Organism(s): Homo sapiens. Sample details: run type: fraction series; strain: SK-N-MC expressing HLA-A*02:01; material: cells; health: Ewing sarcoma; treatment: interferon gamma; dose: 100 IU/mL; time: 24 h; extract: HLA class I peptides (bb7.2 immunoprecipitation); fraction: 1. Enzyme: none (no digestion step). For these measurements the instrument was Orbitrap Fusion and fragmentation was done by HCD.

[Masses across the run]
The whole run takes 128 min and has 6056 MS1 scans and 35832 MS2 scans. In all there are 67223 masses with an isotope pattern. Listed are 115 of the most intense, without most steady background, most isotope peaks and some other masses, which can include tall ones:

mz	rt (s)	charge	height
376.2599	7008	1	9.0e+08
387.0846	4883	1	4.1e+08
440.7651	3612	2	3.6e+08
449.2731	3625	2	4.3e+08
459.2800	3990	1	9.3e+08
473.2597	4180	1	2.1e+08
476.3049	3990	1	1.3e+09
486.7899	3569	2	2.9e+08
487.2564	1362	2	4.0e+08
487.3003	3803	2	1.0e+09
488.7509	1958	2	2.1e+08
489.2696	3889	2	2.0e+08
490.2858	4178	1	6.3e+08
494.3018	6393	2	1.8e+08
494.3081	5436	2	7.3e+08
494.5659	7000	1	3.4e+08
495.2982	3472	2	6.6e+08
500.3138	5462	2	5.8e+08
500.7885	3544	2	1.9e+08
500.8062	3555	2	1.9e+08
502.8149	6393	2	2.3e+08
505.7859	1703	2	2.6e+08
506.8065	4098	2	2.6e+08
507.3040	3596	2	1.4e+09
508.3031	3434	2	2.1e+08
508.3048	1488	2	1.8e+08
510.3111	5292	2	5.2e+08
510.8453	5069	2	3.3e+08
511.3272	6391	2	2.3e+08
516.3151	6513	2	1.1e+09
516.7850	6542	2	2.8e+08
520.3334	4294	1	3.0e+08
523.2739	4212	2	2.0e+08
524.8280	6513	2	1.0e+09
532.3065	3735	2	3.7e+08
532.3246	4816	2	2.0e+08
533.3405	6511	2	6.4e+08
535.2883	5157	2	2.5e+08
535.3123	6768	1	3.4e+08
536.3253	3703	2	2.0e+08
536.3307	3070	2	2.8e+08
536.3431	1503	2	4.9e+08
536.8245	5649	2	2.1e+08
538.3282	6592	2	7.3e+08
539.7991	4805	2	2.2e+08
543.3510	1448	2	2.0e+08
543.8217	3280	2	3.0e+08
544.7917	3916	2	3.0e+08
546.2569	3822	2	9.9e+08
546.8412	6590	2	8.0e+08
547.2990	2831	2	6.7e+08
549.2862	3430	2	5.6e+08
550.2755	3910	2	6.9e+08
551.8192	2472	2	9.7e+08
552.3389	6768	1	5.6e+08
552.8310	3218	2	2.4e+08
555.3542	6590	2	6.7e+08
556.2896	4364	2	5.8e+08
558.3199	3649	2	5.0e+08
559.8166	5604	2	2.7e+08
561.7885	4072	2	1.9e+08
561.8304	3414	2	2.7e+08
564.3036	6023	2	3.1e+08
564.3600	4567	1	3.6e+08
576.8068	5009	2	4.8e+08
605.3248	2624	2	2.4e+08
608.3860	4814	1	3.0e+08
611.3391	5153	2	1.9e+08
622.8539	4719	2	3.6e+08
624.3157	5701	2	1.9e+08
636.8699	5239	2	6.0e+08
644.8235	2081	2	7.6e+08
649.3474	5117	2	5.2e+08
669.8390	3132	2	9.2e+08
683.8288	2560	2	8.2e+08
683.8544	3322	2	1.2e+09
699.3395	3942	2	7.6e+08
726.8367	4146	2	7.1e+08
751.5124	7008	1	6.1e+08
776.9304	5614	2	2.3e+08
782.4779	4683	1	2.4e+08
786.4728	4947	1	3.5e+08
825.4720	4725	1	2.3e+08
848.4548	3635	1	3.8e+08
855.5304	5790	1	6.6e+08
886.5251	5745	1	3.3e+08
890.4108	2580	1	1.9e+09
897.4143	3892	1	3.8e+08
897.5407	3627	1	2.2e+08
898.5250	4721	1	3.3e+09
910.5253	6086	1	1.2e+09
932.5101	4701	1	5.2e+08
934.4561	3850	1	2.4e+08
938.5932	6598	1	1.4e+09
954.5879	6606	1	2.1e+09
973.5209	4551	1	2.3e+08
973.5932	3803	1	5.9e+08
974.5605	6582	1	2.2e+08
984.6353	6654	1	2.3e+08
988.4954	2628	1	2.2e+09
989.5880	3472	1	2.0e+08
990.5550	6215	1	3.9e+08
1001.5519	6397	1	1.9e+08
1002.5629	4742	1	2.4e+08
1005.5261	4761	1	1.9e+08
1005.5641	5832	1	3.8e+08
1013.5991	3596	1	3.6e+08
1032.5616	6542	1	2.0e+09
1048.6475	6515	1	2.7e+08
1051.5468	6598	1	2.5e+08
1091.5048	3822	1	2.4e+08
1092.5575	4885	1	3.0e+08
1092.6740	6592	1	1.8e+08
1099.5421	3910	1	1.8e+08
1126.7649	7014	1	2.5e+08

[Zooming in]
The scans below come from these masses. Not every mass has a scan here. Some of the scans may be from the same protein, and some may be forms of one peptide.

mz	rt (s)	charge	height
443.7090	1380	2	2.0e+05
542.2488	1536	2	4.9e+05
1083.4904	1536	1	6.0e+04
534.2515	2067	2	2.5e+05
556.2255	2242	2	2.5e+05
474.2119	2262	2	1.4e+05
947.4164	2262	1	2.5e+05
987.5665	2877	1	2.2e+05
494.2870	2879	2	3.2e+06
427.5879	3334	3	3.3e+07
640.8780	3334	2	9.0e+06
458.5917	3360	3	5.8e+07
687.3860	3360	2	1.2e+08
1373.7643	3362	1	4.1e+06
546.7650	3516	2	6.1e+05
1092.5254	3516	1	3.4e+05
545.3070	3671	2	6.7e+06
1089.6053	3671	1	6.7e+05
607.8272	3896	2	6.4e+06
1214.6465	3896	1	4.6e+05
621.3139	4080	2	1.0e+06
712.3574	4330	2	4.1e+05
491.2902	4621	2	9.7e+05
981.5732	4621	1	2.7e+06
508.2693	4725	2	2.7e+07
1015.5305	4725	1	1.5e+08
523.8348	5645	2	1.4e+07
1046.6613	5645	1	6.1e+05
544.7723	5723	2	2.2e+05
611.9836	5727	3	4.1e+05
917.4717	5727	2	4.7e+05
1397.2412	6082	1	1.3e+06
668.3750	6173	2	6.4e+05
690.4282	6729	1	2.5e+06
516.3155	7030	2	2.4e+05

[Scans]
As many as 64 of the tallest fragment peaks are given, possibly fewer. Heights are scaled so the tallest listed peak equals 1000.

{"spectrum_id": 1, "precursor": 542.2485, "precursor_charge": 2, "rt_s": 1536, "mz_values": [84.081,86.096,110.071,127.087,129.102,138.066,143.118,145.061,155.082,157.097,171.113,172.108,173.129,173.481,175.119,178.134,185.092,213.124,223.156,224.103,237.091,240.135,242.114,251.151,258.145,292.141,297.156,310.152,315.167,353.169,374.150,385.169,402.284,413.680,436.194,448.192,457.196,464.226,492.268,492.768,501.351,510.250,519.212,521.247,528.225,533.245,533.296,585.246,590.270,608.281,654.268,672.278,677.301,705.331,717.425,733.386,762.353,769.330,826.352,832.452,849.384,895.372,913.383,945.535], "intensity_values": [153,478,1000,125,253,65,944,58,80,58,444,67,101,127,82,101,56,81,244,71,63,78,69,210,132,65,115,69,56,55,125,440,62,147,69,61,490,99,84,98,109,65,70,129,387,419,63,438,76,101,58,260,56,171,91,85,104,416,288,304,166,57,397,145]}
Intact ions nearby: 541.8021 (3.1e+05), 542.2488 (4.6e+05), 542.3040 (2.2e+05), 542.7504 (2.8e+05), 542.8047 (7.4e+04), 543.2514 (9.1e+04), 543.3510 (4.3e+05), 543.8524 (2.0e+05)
Peptide: GLSGPSGPGHM[+15.9949]A (confident)
From: Scaffold attachment factor B2 (SAFB2, Q14151)
Peak labels: 86.096 is imm L/I | 110.071 is imm H | 127.087 is internal GP-CO | 143.118 is a2 | 145.061 is internal SG | 155.082 is internal GP | 157.097 is internal PS-CO | 171.113 is b2 | 185.092 is internal PS | 224.103 is internal SGP-H2O | 237.091 is y2 | 240.135 is b3-H2O | 242.114 is internal SGP | 258.145 is b3 | 292.141 is internal PGH | 297.156 is b4-H2O | 310.152 is y3-CH4SO | 315.167 is b4 | 353.169 is y8-CH4SO++ | 374.150 is y3 | 385.169 is y8++ | 413.680 is y9++ | 448.192 is y10-H2O++ | 457.196 is y10++ | 464.226 is y5-CH4SO | 510.250 is prec-CH4SO++ | 521.247 is y6-CH4SO | 528.225 is y5 | 533.245 is prec-H2O++ | 585.246 is y6 | 608.281 is y7-CH4SO | 654.268 is y7-H2O | 672.278 is y7 | 705.331 is y8-CH4SO | 762.353 is y9-CH4SO | 769.330 is y8 | 826.352 is y9 | 849.384 is y10-CH4SO | 895.372 is y10-H2O | 913.383 is y10
Further peaks fit a co-eluting peptide: HLDTDVKRV/2 at m/z 541.80, with 251.151 is b2 | 402.284 is y3 | 501.351 is y4 | 717.425 is y6 | 832.452 is y7 | 945.535 is y8

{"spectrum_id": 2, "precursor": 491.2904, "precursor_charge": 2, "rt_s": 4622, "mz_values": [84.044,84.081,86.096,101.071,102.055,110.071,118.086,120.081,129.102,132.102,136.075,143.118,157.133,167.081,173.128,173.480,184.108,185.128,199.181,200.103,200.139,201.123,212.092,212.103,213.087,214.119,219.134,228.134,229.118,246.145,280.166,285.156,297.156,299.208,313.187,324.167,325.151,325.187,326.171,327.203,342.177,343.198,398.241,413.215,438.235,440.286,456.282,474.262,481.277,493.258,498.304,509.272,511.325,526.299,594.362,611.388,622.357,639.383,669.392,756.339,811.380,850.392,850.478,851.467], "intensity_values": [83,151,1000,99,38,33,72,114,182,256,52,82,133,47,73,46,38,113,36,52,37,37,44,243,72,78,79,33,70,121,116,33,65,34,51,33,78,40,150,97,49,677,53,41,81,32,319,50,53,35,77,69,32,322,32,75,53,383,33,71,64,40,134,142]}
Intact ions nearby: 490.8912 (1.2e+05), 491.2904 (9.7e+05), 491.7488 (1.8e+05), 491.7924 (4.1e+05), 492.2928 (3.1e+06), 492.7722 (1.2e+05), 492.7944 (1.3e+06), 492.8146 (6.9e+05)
Peptide: IAQGGVLPNI (confident)
From: Histone H2A type 2-A (H2AC18, Q6FI13) (or a close relative)
Peak labels: 84.044 is imm Q-NH3 | 86.096 is imm L/I | 101.071 is imm Q | 132.102 is y1 | 157.133 is a2 | 184.108 is internal PN-CO | 185.128 is b2 | 200.103 is internal AQ | 212.103 is internal PN | 214.119 is internal GGV | 228.134 is y2-H2O | 229.118 is y2-NH3 | 246.145 is y2 | 313.187 is b3 | 325.187 is y3-H2O | 326.171 is y3-NH3 | 327.203 is internal GGVL | 342.177 is internal QGGV | 343.198 is y3 | 456.282 is y4 | 498.304 is a6 | 509.272 is b6-NH3 | 526.299 is b6 | 611.388 is a7 | 622.357 is b7-NH3 | 639.383 is b7 | 669.392 is y7 | 850.478 is b9 | 851.467 is y9-NH3

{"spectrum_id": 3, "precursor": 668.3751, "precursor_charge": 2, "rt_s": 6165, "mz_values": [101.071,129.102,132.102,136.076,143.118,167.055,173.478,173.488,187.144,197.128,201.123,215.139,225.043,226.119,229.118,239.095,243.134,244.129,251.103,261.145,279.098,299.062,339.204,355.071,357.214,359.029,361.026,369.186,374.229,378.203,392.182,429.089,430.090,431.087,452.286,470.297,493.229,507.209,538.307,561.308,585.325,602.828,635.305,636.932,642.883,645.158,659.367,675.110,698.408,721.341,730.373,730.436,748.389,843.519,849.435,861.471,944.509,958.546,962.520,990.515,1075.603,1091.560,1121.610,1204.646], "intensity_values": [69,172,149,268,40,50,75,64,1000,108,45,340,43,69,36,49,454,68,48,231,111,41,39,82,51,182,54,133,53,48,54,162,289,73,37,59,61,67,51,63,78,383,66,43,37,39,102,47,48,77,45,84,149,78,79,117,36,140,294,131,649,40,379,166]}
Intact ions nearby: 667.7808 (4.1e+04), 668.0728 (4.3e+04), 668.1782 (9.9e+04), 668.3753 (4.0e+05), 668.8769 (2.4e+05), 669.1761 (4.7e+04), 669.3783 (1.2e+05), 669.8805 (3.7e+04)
Peptide: TLYDLDKIIEL (confident)
From: Cryptochrome-1 (CRY1, Q16526)
Peak labels: 132.102 is y1 | 136.076 is imm Y | 187.144 is a2 | 197.128 is b2-H2O | 201.123 is internal DL-CO | 215.139 is b2 | 229.118 is internal DL | 243.134 is y2-H2O | 244.129 is internal DK | 251.103 is internal YD-CO | 261.145 is y2 | 279.098 is internal YD | 357.214 is internal LDK | 374.229 is y3 | 378.203 is b3 | 392.182 is internal LYD | 470.297 is internal LDKI | 493.229 is b4 | 507.209 is internal YDLD | 538.307 is b9++ | 561.308 is y9++ | 602.828 is b10++ | 659.367 is prec-H2O++ | 721.341 is b6 | 730.436 is y6 | 843.519 is y7 | 849.435 is b7 | 944.509 is b8-H2O | 958.546 is y8 | 962.520 is b8 | 1075.603 is b9 | 1121.610 is y9 | 1204.646 is b10

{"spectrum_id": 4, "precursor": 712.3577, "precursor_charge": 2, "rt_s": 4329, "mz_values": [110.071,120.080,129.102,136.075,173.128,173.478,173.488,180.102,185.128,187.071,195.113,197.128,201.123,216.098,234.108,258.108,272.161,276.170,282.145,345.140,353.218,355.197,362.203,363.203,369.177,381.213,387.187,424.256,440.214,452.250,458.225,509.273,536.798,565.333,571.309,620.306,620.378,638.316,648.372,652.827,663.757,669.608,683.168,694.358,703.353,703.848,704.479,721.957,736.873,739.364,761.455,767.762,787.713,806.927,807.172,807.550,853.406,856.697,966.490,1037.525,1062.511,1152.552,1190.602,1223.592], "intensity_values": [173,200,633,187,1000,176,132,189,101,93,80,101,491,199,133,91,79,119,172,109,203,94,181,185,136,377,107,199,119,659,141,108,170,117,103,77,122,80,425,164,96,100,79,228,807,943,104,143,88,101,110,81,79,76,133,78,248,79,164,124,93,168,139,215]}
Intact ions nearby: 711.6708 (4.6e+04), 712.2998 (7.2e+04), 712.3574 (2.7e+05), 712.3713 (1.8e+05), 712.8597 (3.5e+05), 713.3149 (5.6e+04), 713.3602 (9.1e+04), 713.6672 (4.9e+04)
Peptide: SLADAINTEFKNT (confident)
From: Vimentin (VIM, P08670)
Peak labels: 120.080 is imm F | 173.128 is a2 | 185.128 is internal LA | 187.071 is internal AD | 201.123 is b2 | 216.098 is y2-H2O | 234.108 is y2 | 258.108 is internal ADA | 272.161 is b3 | 276.170 is internal FK | 345.140 is internal NTE | 362.203 is y3 | 369.177 is b4-H2O | 387.187 is b4 | 440.214 is b5-H2O | 458.225 is b5 | 509.273 is y4 | 571.309 is b6 | 620.306 is y5-H2O | 638.316 is y5 | 652.827 is b12++ | 703.353 is prec-H2O++ | 703.848 is prec-NH3++ | 739.364 is y6 | 853.406 is y7 | 966.490 is y8 | 1037.525 is y9 | 1062.511 is b10 | 1152.552 is y10 | 1190.602 is b11 | 1223.592 is y11

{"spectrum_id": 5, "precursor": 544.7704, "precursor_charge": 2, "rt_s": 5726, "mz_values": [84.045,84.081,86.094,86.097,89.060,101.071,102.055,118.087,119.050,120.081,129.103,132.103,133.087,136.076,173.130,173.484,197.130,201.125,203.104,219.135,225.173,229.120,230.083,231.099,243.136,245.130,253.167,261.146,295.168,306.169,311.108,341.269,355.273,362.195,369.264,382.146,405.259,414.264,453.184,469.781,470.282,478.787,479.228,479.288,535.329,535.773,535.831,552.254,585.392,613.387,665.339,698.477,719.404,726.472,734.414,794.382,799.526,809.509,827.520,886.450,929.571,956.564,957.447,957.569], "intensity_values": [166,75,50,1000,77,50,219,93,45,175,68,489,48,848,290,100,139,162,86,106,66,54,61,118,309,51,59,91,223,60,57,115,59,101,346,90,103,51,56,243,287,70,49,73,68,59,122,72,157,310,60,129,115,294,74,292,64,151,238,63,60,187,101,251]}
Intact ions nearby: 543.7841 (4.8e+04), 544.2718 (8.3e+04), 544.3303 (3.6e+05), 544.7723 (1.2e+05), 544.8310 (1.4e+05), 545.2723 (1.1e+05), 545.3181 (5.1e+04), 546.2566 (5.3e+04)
Peptide: YM[+15.9949]AAVLEYL (probable); or YM[+15.9949]AAVIEYL (unlikely)
Mass alone cannot separate the I and L versions.
From: Histone H2A type 2-A (H2AC18, Q6FI13) (or a close relative)
Peak labels, taking the likeliest candidate: 84.045 is imm E-H2O | 86.097 is imm L/I | 102.055 is imm E | 132.103 is y1 | 136.076 is imm Y | 295.168 is y2 | 311.108 is b2 | 382.146 is b3 | 453.184 is b4 | 535.773 is prec-H2O++ | 552.254 is b5 | 665.339 is b6 | 794.382 is b7 | 957.447 is b8

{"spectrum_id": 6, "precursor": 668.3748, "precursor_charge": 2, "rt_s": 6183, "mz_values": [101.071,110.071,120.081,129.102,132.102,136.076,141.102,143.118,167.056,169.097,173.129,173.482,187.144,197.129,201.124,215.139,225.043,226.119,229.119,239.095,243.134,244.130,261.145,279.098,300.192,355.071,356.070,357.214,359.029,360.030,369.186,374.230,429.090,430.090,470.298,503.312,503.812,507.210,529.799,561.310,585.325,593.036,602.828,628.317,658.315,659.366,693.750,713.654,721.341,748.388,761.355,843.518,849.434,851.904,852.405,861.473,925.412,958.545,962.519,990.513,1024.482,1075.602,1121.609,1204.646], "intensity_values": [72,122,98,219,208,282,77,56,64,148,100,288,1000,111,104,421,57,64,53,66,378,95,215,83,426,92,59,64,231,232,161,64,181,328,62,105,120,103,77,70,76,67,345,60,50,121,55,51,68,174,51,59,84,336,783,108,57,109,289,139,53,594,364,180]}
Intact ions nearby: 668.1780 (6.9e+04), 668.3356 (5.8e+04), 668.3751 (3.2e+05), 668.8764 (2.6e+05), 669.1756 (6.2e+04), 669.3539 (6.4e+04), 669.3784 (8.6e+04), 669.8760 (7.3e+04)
The same precursor as scan 3 and at about the same time. The peaks in common include that scan's b10++, y1, y2, y3, y7, y8, y9 and y9++.
Peptide: TLYDLDKIIEL (confident)
From: Cryptochrome-1 (CRY1, Q16526)
Peak labels: 132.102 is y1 | 136.076 is imm Y | 187.144 is a2 | 197.129 is b2-H2O | 201.124 is internal DL-CO | 215.139 is b2 | 229.119 is internal DL | 243.134 is y2-H2O | 244.130 is internal DK | 261.145 is y2 | 279.098 is internal YD | 357.214 is internal LDK | 374.230 is y3 | 470.298 is internal LDKI | 507.210 is internal YDLD | 561.310 is y9++ | 602.828 is b10++ | 659.366 is prec-H2O++ | 721.341 is b6 | 843.518 is y7 | 849.434 is b7 | 958.545 is y8 | 962.519 is b8 | 1075.602 is b9 | 1121.609 is y9 | 1204.646 is b10

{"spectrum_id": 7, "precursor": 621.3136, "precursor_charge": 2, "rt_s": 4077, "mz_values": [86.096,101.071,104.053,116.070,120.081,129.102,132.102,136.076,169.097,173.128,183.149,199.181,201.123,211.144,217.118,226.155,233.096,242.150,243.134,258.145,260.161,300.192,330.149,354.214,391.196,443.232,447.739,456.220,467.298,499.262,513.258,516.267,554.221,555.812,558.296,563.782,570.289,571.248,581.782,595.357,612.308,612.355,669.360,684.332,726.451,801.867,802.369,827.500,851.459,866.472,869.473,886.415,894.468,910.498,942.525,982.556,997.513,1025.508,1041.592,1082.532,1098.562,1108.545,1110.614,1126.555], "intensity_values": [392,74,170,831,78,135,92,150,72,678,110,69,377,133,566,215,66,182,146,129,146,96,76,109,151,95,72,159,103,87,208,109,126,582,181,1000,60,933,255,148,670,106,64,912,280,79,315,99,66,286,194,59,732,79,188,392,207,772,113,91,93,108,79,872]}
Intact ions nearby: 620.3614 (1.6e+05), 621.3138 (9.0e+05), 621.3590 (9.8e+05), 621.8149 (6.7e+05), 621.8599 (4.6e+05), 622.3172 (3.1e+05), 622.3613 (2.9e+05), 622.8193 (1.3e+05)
Peptide: RSPDDIPLMTP (confident)
From: Neuroligin-4, X-linked (NLGN4X, Q8N0W4) (or a close relative)
Peak labels: 86.096 is imm L/I | 104.053 is imm M | 116.070 is y1 | 183.149 is internal IP-CO | 211.144 is internal IP | 217.118 is y2 | 233.096 is internal MT | 330.149 is y3-H2O | 391.196 is b7++ | 443.232 is y4-H2O | 447.739 is b8++ | 456.220 is b4 | 513.258 is b9++ | 554.221 is b5-NH3 | 558.296 is y5 | 563.782 is b10++ | 571.248 is b5 | 612.308 is prec-H2O++ | 684.332 is b6 | 866.472 is a8 | 894.468 is b8 | 997.513 is a9 | 1025.508 is b9 | 1098.562 is a10 | 1108.545 is b10-H2O | 1126.555 is b10
Further peaks fit a co-eluting peptide: SLVDTPKQIQL/2 at m/z 621.36, with 132.102 is y1 | 201.123 is b2 | 260.161 is y2 | 300.192 is b3 | 516.267 is b5 | 726.451 is y6 | 827.500 is y7 | 869.473 is b8 | 942.525 is y8 | 982.556 is b9 | 1041.592 is y9 | 1110.614 is b10

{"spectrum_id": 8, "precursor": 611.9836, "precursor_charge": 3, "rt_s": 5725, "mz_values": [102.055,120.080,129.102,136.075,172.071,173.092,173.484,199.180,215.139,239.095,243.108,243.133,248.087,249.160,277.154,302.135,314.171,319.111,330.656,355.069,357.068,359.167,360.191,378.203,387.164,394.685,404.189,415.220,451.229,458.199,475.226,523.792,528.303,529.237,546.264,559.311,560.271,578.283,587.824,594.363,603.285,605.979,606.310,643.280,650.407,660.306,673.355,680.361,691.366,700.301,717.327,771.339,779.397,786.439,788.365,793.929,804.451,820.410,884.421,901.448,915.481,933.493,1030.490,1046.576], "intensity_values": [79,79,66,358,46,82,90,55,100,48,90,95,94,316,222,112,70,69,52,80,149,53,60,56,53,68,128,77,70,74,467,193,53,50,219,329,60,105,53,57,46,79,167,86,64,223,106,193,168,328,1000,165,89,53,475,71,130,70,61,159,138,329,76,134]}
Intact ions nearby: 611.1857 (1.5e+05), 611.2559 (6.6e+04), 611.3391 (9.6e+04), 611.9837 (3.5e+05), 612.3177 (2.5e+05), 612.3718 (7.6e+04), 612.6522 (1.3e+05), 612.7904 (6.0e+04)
Peptide: YLTAEILELAGNAARDN (confident)
From: Histone H2A type 2-A (H2AC18, Q6FI13) (or a close relative)
Peak labels: 102.055 is imm E | 136.075 is imm Y | 172.071 is internal GN | 173.092 is internal TA | 215.139 is internal LT | 243.108 is internal AGN | 243.133 is internal EI | 248.087 is y2 | 249.160 is a2 | 277.154 is b2 | 302.135 is internal TAE | 314.171 is internal AEI | 330.656 is y6++ | 359.167 is y7++ | 360.191 is b3-H2O | 378.203 is b3 | 387.164 is y3-NH3 | 394.685 is y8++ | 404.189 is y3 | 415.220 is internal LTAE | 451.229 is y9++ | 458.199 is y4-NH3 | 475.226 is y4 | 529.237 is y5-NH3 | 546.264 is y5 | 560.271 is b5-H2O | 578.283 is b5 | 605.979 is prec-H2O+++ | 606.310 is prec-NH3+++ | 643.280 is y6-NH3 | 660.306 is y6 | 673.355 is b6-H2O | 691.366 is b6 | 700.301 is y7-NH3 | 717.327 is y7 | 771.339 is y8-NH3 | 779.397 is y15++ | 786.439 is b7-H2O | 788.365 is y8 | 793.929 is b15++ | 804.451 is b7 | 884.421 is y9-NH3 | 901.448 is y9 | 915.481 is b8-H2O | 933.493 is b8 | 1030.490 is y10 | 1046.576 is b9

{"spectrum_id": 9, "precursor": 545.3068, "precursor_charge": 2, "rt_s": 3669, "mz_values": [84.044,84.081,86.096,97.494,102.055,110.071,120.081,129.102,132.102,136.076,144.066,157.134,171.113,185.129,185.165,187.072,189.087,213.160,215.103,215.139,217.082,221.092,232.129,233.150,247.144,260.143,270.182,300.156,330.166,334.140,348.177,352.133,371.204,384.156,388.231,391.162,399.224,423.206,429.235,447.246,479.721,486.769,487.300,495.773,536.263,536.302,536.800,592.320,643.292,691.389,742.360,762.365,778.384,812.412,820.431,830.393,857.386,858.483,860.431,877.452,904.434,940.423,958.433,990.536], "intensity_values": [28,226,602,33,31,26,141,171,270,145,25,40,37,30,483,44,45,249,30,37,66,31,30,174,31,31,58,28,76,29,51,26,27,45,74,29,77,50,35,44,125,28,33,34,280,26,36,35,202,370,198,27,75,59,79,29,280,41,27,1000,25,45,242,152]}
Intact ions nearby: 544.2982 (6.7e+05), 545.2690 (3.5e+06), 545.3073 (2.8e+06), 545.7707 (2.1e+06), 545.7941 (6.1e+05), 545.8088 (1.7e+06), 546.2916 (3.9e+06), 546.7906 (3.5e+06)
Peptide: VLGEFGVRNV (confident)
From: DNA-directed RNA polymerases I and III subunit RPAC1 (POLR1C, O15160)
Peak labels: 84.044 is imm E-H2O | 86.096 is imm L/I | 102.055 is imm E | 120.081 is imm F | 171.113 is internal LG | 185.165 is a2 | 187.072 is internal GE | 213.160 is b2 | 215.103 is y2-NH3 | 232.129 is y2 | 270.182 is b3 | 300.156 is internal LGE | 334.140 is internal GEF | 371.204 is y3-NH3 | 388.231 is y3 | 391.162 is internal GEFG | 399.224 is b4 | 486.769 is b9++ | 487.300 is y4 | 495.773 is y9++ | 536.302 is prec-H2O++ | 691.389 is y6 | 820.431 is y7 | 858.483 is b8 | 860.431 is y8-NH3 | 877.452 is y8 | 990.536 is y9
Further peaks fit a co-eluting peptide: KMYGYVDTL/2 at m/z 545.27, with 132.102 is y1 | 233.150 is y2 | 260.143 is b2 | 348.177 is y3 | 423.206 is b3 | 447.246 is y4 | 643.292 is b5 | 742.360 is b6 | 830.393 is y7 | 857.386 is b7 | 958.433 is b8

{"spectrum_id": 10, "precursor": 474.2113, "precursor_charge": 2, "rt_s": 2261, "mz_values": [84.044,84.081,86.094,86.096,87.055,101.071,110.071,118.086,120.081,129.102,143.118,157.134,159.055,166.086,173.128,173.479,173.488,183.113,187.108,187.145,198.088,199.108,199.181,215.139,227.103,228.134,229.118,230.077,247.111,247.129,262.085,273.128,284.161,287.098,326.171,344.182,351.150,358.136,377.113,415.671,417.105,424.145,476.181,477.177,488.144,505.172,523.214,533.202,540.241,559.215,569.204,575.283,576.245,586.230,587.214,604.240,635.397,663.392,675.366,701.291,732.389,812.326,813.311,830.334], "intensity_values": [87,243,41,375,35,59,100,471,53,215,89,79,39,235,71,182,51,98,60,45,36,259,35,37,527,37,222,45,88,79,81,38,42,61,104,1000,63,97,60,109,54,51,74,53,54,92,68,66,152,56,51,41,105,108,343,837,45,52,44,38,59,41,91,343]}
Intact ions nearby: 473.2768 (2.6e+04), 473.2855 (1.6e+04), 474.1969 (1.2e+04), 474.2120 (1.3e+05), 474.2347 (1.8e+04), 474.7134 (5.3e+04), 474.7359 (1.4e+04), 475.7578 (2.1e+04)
Peptide: VM[+15.9949]NDGAPEV (confident)
From: Phosphatidylinositol 3,4,5-trisphosphate-dependent Rac exchanger 1 protein (PREX1, Q8TCU6)
Peak labels: 84.044 is imm E-H2O | 87.055 is imm N | 118.086 is y1 | 183.113 is b2-CH4SO | 199.108 is internal PE-CO | 227.103 is internal PE | 229.118 is y2-H2O | 230.077 is internal ND | 247.111 is b2 | 247.129 is y2 | 262.085 is internal M[+15.9949]N | 287.098 is internal NDG | 326.171 is y3-H2O | 344.182 is y3 | 358.136 is internal NDGA | 377.113 is internal M[+15.9949]ND | 476.181 is b4 | 533.202 is b5 | 540.241 is b6-CH4SO | 576.245 is a6 | 586.230 is b6-H2O | 587.214 is b6-NH3 | 604.240 is b6 | 701.291 is b7 | 812.326 is b8-H2O | 813.311 is b8-NH3 | 830.334 is b8

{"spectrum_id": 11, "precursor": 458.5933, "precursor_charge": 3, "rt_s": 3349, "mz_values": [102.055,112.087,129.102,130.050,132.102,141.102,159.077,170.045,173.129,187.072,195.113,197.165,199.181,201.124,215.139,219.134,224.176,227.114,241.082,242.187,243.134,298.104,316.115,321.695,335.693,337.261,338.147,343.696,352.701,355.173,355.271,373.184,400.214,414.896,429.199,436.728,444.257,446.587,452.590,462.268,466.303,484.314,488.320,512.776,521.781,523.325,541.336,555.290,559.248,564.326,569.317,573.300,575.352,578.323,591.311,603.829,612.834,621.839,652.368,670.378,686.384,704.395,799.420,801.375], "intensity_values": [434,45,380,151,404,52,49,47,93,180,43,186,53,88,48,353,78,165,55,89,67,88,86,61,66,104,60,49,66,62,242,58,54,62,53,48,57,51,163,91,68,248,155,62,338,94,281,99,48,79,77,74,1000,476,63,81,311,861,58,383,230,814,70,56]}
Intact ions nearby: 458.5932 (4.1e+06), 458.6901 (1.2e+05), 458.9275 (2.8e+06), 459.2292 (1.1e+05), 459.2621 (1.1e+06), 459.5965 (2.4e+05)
Peptide: KLLEGEESRISL (confident)
From: Vimentin (VIM, P08670)
Peak labels: 102.055 is imm E | 112.087 is imm R-NH3 | 132.102 is y1 | 159.077 is internal EG-CO | 187.072 is internal EG | 201.124 is y2-H2O | 215.139 is internal LE-CO | 219.134 is y2 | 224.176 is b2-H2O | 242.187 is b2 | 243.134 is internal LE | 298.104 is internal EGE-H2O | 316.115 is internal EGE | 335.693 is b6++ | 337.261 is b3-H2O | 343.696 is y6-H2O++ | 352.701 is y6++ | 355.173 is internal ESR-H2O | 355.271 is b3 | 373.184 is internal ESR | 400.214 is b7++ | 429.199 is internal LEGE | 436.728 is y8-H2O++ | 444.257 is internal SRIS | 452.590 is prec-H2O+++ | 466.303 is b4-H2O | 484.314 is b4 | 488.320 is y4 | 512.776 is b9-H2O++ | 521.781 is b9++ | 523.325 is b5-H2O | 541.336 is b5 | 569.317 is b10-H2O++ | 575.352 is y5 | 578.323 is b10++ | 612.834 is b11-H2O++ | 621.839 is b11++ | 652.368 is b6-H2O | 670.378 is b6 | 686.384 is y6-H2O | 704.395 is y6 | 799.420 is b7

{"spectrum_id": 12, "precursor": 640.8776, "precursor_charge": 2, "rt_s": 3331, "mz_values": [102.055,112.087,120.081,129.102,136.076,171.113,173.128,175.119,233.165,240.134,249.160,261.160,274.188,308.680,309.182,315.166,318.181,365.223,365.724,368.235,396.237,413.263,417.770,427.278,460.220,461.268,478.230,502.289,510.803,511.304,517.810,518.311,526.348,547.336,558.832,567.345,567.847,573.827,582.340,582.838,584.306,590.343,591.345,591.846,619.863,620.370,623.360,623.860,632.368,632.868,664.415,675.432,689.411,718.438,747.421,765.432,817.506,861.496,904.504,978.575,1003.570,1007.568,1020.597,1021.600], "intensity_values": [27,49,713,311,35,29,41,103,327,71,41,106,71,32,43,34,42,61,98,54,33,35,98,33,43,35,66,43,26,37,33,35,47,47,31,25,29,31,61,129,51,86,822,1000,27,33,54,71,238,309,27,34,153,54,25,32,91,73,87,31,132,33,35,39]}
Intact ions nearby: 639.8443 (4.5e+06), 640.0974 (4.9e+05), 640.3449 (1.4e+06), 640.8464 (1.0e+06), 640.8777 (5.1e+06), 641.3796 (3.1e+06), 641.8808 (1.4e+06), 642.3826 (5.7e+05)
Peptide: FLGEKYIRRV (confident)
From: Large ribosomal subunit protein uL6 (RPL9, P32969)
Peak labels: 102.055 is imm E | 112.087 is imm R-NH3 | 120.081 is imm F | 136.076 is imm Y | 233.165 is a2 | 261.160 is b2 | 274.188 is y2 | 315.166 is internal GEK | 318.181 is b3 | 413.263 is y3-NH3 | 417.770 is y6++ | 478.230 is internal GEKY | 502.289 is y8-NH3++ | 510.803 is y8++ | 526.348 is y4-NH3 | 558.832 is y9-NH3++ | 567.345 is y9++ | 567.847 is y9++ 13C | 573.827 is b9-NH3++ | 582.340 is b9++ | 632.368 is prec-NH3++ | 632.868 is prec-NH3++ 13C | 689.411 is y5-NH3 | 817.506 is y6-NH3 | 1003.570 is y8-NH3 | 1007.568 is b8 | 1020.597 is y8 | 1021.600 is y8 13C

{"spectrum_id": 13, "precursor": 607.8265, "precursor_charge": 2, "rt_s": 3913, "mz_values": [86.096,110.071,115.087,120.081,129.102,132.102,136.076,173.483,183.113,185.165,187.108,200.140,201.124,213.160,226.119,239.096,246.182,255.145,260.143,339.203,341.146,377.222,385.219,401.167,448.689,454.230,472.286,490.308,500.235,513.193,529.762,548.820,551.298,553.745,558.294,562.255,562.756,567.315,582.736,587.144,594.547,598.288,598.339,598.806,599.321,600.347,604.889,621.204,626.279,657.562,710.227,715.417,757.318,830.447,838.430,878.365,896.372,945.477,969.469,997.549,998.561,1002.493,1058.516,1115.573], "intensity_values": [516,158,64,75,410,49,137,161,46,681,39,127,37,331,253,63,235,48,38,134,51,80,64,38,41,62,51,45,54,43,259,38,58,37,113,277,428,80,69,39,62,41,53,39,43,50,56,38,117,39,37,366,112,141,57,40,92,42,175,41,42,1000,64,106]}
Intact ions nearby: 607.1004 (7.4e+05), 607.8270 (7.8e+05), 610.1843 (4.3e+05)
Peptide: VLGDDPQLMKV (confident)
From: TAF6-like RNA polymerase II p300/CBP-associated factor-associated factor 65 kDa subunit 6L (TAF6L, Q9Y6J9)
Peak labels: 86.096 is imm L/I | 185.165 is a2 | 213.160 is b2 | 226.119 is internal PQ | 246.182 is y2 | 260.143 is internal MK | 339.203 is internal PQL | 341.146 is internal DPQ | 377.222 is y3 | 401.167 is internal LGDD | 454.230 is internal DPQL | 490.308 is y4 | 500.235 is b5 | 558.294 is y10++ | 598.339 is internal PQLMK | 599.321 is prec-NH3++ | 715.417 is y6 | 830.447 is y7 | 838.430 is b8 | 945.477 is y8 | 969.469 is b9 | 1002.493 is y9 | 1115.573 is y10

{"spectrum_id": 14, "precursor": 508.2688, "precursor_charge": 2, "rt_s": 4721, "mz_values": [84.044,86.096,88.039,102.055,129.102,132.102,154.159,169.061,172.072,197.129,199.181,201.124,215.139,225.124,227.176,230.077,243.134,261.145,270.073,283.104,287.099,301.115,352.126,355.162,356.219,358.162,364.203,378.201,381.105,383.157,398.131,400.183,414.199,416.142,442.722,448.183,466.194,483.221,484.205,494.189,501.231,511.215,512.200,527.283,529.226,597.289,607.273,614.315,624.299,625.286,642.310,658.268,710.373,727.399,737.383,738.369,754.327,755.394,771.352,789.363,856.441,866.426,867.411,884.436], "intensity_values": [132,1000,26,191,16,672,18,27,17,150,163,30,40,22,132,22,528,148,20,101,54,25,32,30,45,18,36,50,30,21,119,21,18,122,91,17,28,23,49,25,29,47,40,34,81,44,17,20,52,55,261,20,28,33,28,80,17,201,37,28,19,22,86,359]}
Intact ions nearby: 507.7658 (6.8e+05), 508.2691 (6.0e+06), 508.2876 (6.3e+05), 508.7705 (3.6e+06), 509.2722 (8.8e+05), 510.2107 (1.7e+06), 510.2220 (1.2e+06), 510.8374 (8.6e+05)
Peptide: ILEGNDIEL (confident)
From: Large ribosomal subunit protein uL6 (RPL9, P32969)
Peak labels: 84.044 is imm E-H2O | 86.096 is imm L/I | 88.039 is imm D | 102.055 is imm E | 132.102 is y1 | 172.072 is internal GN | 199.181 is a2 | 227.176 is b2 | 230.077 is internal ND | 243.134 is y2-H2O | 261.145 is y2 | 283.104 is internal EGN-H2O | 287.099 is internal GND | 301.115 is internal EGN | 356.219 is b3 | 358.162 is internal DIE | 400.183 is internal GNDI | 414.199 is internal LEGN | 416.142 is internal EGND | 527.283 is b5 | 614.315 is a6 | 624.299 is b6-H2O | 625.286 is b6-NH3 | 642.310 is b6 | 727.399 is a7 | 737.383 is b7-H2O | 738.369 is b7-NH3 | 755.394 is b7 | 771.352 is y7-H2O | 789.363 is y7 | 856.441 is a8 | 866.426 is b8-H2O | 867.411 is b8-NH3 | 884.436 is b8

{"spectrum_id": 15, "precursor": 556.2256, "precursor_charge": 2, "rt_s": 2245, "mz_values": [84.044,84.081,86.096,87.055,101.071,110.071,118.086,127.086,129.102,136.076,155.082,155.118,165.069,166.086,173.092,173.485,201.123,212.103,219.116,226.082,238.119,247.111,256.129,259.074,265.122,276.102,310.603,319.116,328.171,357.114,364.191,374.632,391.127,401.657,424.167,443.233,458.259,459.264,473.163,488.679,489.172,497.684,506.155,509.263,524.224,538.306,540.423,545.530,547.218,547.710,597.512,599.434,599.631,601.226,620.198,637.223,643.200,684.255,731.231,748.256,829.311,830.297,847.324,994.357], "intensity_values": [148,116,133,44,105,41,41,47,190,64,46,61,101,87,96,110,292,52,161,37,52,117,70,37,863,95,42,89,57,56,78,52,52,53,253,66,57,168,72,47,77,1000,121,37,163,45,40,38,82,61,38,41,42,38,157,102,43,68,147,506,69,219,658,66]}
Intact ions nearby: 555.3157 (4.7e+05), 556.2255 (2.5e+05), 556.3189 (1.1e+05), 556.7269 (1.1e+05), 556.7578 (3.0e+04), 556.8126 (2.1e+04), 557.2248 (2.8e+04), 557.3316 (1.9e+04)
Peptide: unidentified

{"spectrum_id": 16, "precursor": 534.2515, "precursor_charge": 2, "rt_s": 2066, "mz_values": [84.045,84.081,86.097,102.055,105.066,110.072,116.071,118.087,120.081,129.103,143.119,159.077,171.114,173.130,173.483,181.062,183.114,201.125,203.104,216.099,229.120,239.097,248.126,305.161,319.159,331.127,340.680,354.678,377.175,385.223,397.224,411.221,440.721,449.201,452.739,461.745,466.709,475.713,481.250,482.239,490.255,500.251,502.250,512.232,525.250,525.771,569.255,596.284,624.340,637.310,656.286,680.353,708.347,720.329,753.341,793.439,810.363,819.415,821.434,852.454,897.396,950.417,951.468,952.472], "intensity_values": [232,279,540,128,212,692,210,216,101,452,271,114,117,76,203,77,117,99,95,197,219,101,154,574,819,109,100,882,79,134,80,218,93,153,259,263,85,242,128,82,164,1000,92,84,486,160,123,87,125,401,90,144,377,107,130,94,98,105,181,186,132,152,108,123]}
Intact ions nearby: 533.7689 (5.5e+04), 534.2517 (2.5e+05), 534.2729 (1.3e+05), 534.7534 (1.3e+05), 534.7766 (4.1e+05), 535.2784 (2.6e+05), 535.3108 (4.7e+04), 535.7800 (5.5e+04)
Compared with scan 1, this peptide measures about 15.99 Da lighter. Recurring here: that scan's b2. Moved by the same mass, divided by the ion's charge: that scan's y5 to 512.232, y6 to 569.255, y7 to 656.286, y8 to 753.341, y8++ to 377.175.
Peptide: GLSGPSGPGHMA (confident)
From: Scaffold attachment factor B2 (SAFB2, Q14151)
Peak labels: 86.097 is imm L/I | 110.072 is imm H | 143.119 is a2 | 171.114 is b2 | 377.175 is y8++ | 449.201 is y10++ | 512.232 is y5 | 525.250 is prec-H2O++ | 569.255 is y6 | 656.286 is y7 | 753.341 is y8 | 810.363 is y9 | 897.396 is y10

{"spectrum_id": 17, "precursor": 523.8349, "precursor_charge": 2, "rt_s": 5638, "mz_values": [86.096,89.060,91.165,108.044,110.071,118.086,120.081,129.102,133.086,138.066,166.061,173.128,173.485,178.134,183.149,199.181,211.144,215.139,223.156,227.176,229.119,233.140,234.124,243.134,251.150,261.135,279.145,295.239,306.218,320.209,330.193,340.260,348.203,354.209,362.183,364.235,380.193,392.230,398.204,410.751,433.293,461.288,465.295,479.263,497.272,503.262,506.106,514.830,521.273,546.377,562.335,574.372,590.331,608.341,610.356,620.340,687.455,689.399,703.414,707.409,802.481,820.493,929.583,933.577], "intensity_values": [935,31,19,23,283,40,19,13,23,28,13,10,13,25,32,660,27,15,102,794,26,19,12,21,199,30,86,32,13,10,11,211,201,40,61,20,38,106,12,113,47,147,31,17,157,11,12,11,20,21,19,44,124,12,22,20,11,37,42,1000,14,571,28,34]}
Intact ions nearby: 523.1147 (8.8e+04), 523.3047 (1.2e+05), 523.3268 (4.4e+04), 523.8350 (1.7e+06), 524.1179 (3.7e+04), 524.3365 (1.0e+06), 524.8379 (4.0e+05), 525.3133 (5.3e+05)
Peptide: LLIPIHLEV (confident)
From: Sentrin-specific protease 3 (SENP3, Q9H4L4) (or a close relative)
Peak labels: 86.096 is imm L/I | 110.071 is imm H | 118.086 is y1 | 183.149 is internal IP-CO | 199.181 is a2 | 211.144 is internal IP | 215.139 is internal LE-CO | 223.156 is internal IH-CO | 227.176 is b2 | 229.119 is y2-H2O | 243.134 is internal LE | 251.150 is internal IH | 340.260 is b3 | 348.203 is internal PIH | 354.209 is y6++ | 362.183 is internal HLE-H2O | 364.235 is internal IHL | 380.193 is internal HLE | 410.751 is y7++ | 461.288 is internal IPIH | 465.295 is b8++ | 479.263 is y4-H2O | 497.272 is y4 | 514.830 is prec-H2O++ | 590.331 is internal PIHLE | 610.356 is y5 | 687.455 is b6 | 689.399 is y6-H2O | 707.409 is y6 | 802.481 is y7-H2O | 820.493 is y7 | 929.583 is b8 | 933.577 is y8

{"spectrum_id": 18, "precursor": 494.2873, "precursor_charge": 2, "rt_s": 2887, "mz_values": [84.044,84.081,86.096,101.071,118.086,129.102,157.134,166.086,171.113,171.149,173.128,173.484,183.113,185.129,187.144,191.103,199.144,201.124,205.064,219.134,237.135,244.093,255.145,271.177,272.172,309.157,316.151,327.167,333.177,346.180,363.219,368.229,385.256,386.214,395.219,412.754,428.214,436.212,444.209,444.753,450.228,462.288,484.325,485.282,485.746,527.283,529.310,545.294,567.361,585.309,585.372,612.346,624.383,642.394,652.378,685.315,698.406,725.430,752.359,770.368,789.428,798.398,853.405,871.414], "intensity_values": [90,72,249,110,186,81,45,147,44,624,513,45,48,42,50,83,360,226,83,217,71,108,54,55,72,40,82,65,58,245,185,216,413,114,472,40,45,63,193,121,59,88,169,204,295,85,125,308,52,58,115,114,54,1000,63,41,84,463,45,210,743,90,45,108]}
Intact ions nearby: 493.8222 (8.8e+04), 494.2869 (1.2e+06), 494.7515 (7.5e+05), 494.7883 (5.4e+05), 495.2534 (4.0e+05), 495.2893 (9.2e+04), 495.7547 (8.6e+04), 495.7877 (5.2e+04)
Peptide: VVM[+15.9949]GTVPRL (confident)
From: Protein diaphanous homolog 1 (DIAPH1, O60610)
Peak labels: 86.096 is imm L/I | 171.149 is a2 | 173.128 is internal TV-CO | 183.113 is internal TV-H2O | 199.144 is b2 | 201.124 is internal TV | 205.064 is internal M[+15.9949]G | 271.177 is y2-NH3 | 346.180 is b3 | 363.219 is y7-CH4SO++ | 368.229 is y3-NH3 | 385.256 is y3 | 386.214 is y7-H2O++ | 395.219 is y7++ | 412.754 is y8-CH4SO++ | 444.753 is y8++ | 462.288 is prec-CH4SO++ | 484.325 is y4 | 485.282 is prec-H2O++ | 567.361 is y5-H2O | 585.309 is b6-H2O | 585.372 is y5 | 624.383 is y6-H2O | 642.394 is y6 | 725.430 is y7-CH4SO | 789.428 is y7

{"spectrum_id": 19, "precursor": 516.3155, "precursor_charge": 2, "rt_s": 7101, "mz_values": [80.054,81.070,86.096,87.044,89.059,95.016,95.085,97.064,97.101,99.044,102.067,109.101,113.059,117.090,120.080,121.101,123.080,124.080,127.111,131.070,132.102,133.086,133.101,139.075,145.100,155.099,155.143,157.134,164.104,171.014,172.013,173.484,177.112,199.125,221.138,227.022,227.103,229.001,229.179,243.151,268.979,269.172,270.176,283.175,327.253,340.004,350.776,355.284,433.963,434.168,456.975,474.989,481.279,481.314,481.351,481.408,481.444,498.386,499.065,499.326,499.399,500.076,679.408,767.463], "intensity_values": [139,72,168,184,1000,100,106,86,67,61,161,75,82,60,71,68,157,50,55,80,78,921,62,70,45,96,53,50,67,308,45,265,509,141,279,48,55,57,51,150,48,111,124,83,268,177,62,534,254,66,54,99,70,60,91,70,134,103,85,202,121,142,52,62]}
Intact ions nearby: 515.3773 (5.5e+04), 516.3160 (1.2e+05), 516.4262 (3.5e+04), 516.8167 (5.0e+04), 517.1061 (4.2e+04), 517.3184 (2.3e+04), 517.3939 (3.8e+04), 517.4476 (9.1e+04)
Peptide: no confident match

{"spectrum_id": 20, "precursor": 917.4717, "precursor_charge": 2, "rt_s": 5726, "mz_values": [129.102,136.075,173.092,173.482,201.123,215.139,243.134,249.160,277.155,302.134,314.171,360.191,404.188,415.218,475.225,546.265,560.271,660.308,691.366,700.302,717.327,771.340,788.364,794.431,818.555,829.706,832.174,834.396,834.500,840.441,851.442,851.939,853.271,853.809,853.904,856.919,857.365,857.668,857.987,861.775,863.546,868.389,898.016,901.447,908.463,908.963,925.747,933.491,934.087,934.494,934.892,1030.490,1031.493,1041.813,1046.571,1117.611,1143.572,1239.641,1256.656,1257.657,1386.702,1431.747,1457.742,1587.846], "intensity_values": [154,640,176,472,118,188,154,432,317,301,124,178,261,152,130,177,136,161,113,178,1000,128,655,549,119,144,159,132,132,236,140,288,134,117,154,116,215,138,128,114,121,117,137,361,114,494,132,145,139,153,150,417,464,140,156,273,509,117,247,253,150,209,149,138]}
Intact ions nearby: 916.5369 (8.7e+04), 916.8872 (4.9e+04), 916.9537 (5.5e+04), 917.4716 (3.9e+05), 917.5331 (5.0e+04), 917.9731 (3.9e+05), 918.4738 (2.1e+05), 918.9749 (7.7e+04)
Same neutral mass as scan 8, at another charge and at about the same time. The peaks in common include scan 8's y3, y4, y5, y6, y7, y8, y9 and y10.
Peptide: YLTAEILELAGNAARDN (confident)
From: Histone H2A type 2-A (H2AC18, Q6FI13) (or a close relative)
Peak labels: 136.075 is imm Y | 173.092 is internal TA | 215.139 is internal LT | 243.134 is internal EI | 249.160 is a2 | 277.155 is b2 | 302.134 is internal TAE | 314.171 is internal AEI | 360.191 is b3-H2O | 404.188 is y3 | 415.218 is internal LTAE | 475.225 is y4 | 546.265 is y5 | 560.271 is b5-H2O | 660.308 is y6 | 691.366 is b6 | 700.302 is y7-NH3 | 717.327 is y7 | 771.340 is y8-NH3 | 788.364 is y8 | 851.442 is b16++ | 901.447 is y9 | 908.463 is prec-H2O++ | 908.963 is prec-NH3++ | 933.491 is b8 | 934.494 is b8 13C | 1030.490 is y10 | 1031.493 is y10 13C | 1046.571 is b9 | 1117.611 is b10 | 1143.572 is y11 | 1239.641 is y12-NH3 | 1256.656 is y12 | 1257.657 is y12 13C

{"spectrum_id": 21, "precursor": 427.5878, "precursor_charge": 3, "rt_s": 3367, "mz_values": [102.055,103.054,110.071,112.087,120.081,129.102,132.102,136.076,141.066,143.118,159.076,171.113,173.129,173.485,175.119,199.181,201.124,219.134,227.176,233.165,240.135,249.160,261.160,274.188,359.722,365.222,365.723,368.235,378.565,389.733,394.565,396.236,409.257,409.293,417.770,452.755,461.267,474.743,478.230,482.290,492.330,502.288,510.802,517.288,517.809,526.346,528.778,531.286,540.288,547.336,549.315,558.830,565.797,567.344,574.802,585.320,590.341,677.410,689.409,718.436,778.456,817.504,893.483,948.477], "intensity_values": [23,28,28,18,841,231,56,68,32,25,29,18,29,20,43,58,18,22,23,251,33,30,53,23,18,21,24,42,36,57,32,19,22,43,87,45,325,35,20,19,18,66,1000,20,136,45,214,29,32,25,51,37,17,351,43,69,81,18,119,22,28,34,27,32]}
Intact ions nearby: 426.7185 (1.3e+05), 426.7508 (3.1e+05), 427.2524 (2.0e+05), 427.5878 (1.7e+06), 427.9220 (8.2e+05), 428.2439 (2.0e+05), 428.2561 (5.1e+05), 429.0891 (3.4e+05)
The same neutral mass as scan 12, in a different charge state. Recurring here: that scan's b2, y2, y6++, y8++ and y9++.
Peptide: FLGEKYIRRV (confident)
From: Large ribosomal subunit protein uL6 (RPL9, P32969)
Peak labels: 102.055 is imm E | 112.087 is imm R-NH3 | 120.081 is imm F | 136.076 is imm Y | 143.118 is internal LG-CO | 171.113 is internal LG | 233.165 is a2 | 261.160 is b2 | 274.188 is y2 | 378.565 is y9+++ | 409.257 is y6-NH3++ | 417.770 is y6++ | 478.230 is internal GEKY | 482.290 is y7++ | 502.288 is y8-NH3++ | 510.802 is y8++ | 526.346 is y4-NH3 | 558.830 is y9-NH3++ | 567.344 is y9++ | 689.409 is y5-NH3 | 817.504 is y6-NH3

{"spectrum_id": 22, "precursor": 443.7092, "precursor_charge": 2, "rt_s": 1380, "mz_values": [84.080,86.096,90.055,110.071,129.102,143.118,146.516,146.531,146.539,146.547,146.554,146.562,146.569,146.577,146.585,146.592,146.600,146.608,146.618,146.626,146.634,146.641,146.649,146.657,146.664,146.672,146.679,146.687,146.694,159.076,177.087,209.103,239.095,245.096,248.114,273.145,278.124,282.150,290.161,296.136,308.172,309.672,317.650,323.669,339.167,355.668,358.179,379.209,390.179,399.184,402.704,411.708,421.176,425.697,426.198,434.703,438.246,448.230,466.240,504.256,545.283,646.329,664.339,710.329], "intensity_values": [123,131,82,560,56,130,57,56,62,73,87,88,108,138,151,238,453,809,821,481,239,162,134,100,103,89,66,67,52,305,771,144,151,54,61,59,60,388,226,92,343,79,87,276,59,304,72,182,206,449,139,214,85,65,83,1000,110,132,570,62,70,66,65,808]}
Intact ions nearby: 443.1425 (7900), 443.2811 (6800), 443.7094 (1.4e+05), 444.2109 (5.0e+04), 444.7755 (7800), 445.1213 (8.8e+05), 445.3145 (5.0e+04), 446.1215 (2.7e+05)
Peptide: GLHASPM[+15.9949]SA (confident)
From: COUP transcription factor 2 (NR2F2, P24468) (or a close relative)
Peak labels: 86.096 is imm L/I | 90.055 is y1 | 110.071 is imm H | 143.118 is a2 | 159.076 is y2-H2O | 177.087 is y2 | 209.103 is internal HA | 245.096 is internal PM[+15.9949] | 273.145 is b6-H2O++ | 278.124 is internal HAS-H2O | 282.150 is b6++ | 290.161 is b3-H2O | 296.136 is internal HAS | 308.172 is b3 | 355.668 is b7++ | 379.209 is b4 | 390.179 is b8-H2O++ | 399.184 is b8++ | 411.708 is prec-CH4SO++ | 421.176 is y4 | 434.703 is prec-H2O++ | 438.246 is a5 | 448.230 is b5-H2O | 466.240 is b5 | 545.283 is b6-H2O | 646.329 is b7-CH4SO | 710.329 is b7

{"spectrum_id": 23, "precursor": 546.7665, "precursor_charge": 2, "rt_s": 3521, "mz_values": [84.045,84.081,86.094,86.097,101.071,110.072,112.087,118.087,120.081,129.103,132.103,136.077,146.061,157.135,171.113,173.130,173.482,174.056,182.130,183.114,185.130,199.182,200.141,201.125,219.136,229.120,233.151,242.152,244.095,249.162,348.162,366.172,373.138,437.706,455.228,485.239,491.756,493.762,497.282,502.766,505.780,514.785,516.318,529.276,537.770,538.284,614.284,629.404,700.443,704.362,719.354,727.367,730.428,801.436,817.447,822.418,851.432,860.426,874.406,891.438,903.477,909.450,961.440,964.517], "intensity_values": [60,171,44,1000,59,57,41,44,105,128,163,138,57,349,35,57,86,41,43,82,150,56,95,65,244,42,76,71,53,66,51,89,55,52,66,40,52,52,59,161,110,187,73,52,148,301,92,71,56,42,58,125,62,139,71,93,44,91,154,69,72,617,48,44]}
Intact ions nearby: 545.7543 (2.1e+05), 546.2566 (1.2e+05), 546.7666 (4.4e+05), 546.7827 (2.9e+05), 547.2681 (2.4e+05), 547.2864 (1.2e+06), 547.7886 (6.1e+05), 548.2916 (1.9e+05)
Peptide: IQNEEIM[+15.9949]SL (confident)
From: Neuroligin-4, X-linked (NLGN4X, Q8N0W4) (or a close relative)
Peak labels: 84.045 is imm E-H2O | 86.097 is imm L/I | 101.071 is imm Q | 132.103 is y1 | 201.125 is y2-H2O | 219.136 is y2 | 242.152 is b2 | 348.162 is y3-H2O | 366.172 is y3 | 373.138 is internal NEE | 485.239 is b4 | 537.770 is prec-H2O++ | 614.284 is b5 | 727.367 is b6 | 874.406 is b7 | 961.440 is b8

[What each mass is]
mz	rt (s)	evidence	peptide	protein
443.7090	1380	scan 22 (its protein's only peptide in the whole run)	GLHASPM[+15.9949]SA	NR2F2 (or a close relative) (rests on one peptide)
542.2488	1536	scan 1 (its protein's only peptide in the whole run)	GLSGPSGPGHM[+15.9949]A	SAFB2 (rests on one peptide)
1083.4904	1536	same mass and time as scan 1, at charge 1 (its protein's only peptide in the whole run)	GLSGPSGPGHM[+15.9949]A	SAFB2 (rests on one peptide)
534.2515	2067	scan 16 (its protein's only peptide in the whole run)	GLSGPSGPGHMA	SAFB2 (rests on one peptide)
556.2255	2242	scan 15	unknown	-
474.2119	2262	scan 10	VM[+15.9949]NDGAPEV	PREX1
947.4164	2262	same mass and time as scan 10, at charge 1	VM[+15.9949]NDGAPEV	PREX1
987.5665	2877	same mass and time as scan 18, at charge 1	VVM[+15.9949]GTVPRL	DIAPH1
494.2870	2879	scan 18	VVM[+15.9949]GTVPRL	DIAPH1
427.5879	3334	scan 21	FLGEKYIRRV	RPL9
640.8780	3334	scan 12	FLGEKYIRRV	RPL9
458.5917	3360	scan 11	KLLEGEESRISL	VIM
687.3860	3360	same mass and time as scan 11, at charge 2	KLLEGEESRISL	VIM
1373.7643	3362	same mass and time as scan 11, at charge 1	KLLEGEESRISL	VIM
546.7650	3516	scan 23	IQNEEIM[+15.9949]SL	NLGN4X (or a close relative)
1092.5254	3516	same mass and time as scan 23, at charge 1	IQNEEIM[+15.9949]SL	NLGN4X (or a close relative)
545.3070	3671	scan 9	VLGEFGVRNV	POLR1C
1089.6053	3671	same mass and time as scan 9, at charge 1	VLGEFGVRNV	POLR1C
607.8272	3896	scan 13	VLGDDPQLMKV	TAF6L
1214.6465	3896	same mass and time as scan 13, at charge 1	VLGDDPQLMKV	TAF6L
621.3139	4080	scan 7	RSPDDIPLMTP	NLGN4X (or a close relative)
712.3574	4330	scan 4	SLADAINTEFKNT	VIM
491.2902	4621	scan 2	IAQGGVLPNI	H2AC18 (or a close relative)
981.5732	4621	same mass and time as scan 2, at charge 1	IAQGGVLPNI	H2AC18 (or a close relative)
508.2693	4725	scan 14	ILEGNDIEL	RPL9
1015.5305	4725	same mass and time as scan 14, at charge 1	ILEGNDIEL	RPL9
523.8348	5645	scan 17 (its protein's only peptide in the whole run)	LLIPIHLEV	SENP3 (or a close relative) (rests on one peptide)
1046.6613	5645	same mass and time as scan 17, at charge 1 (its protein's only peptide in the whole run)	LLIPIHLEV	SENP3 (or a close relative) (rests on one peptide)
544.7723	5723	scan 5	YM[+15.9949]AAVLEYL	H2AC18 (or a close relative)
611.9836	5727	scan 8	YLTAEILELAGNAARDN	H2AC18 (or a close relative)
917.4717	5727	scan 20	YLTAEILELAGNAARDN	H2AC18 (or a close relative)
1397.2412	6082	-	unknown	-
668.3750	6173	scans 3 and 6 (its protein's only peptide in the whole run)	TLYDLDKIIEL	CRY1 (rests on one peptide)
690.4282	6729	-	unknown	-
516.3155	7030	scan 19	unknown	-

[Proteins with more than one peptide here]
- Scans 2, 5, 8 and 20: 3 peptides of Histone H2A type 2-A (H2AC18, Q6FI13). These scans cover residues 51-74 and 103-112 of its 130 residues. Each could also come from a close relative.
- Scans 4 and 11: 2 peptides of Vimentin (VIM, P08670). These scans cover residues 87-99 and 402-413 of its 466 residues.
- Scans 7 and 23: 2 peptides of Neuroligin-4, X-linked (NLGN4X, Q8N0W4). These scans cover residues 724-732 and 766-776 of its 816 residues. Each could also come from a close relative.
- Scans 12, 14 and 21: 2 peptides of Large ribosomal subunit protein uL6 (RPL9, P32969). These scans cover residues 117-126 and 145-153 of its 192 residues.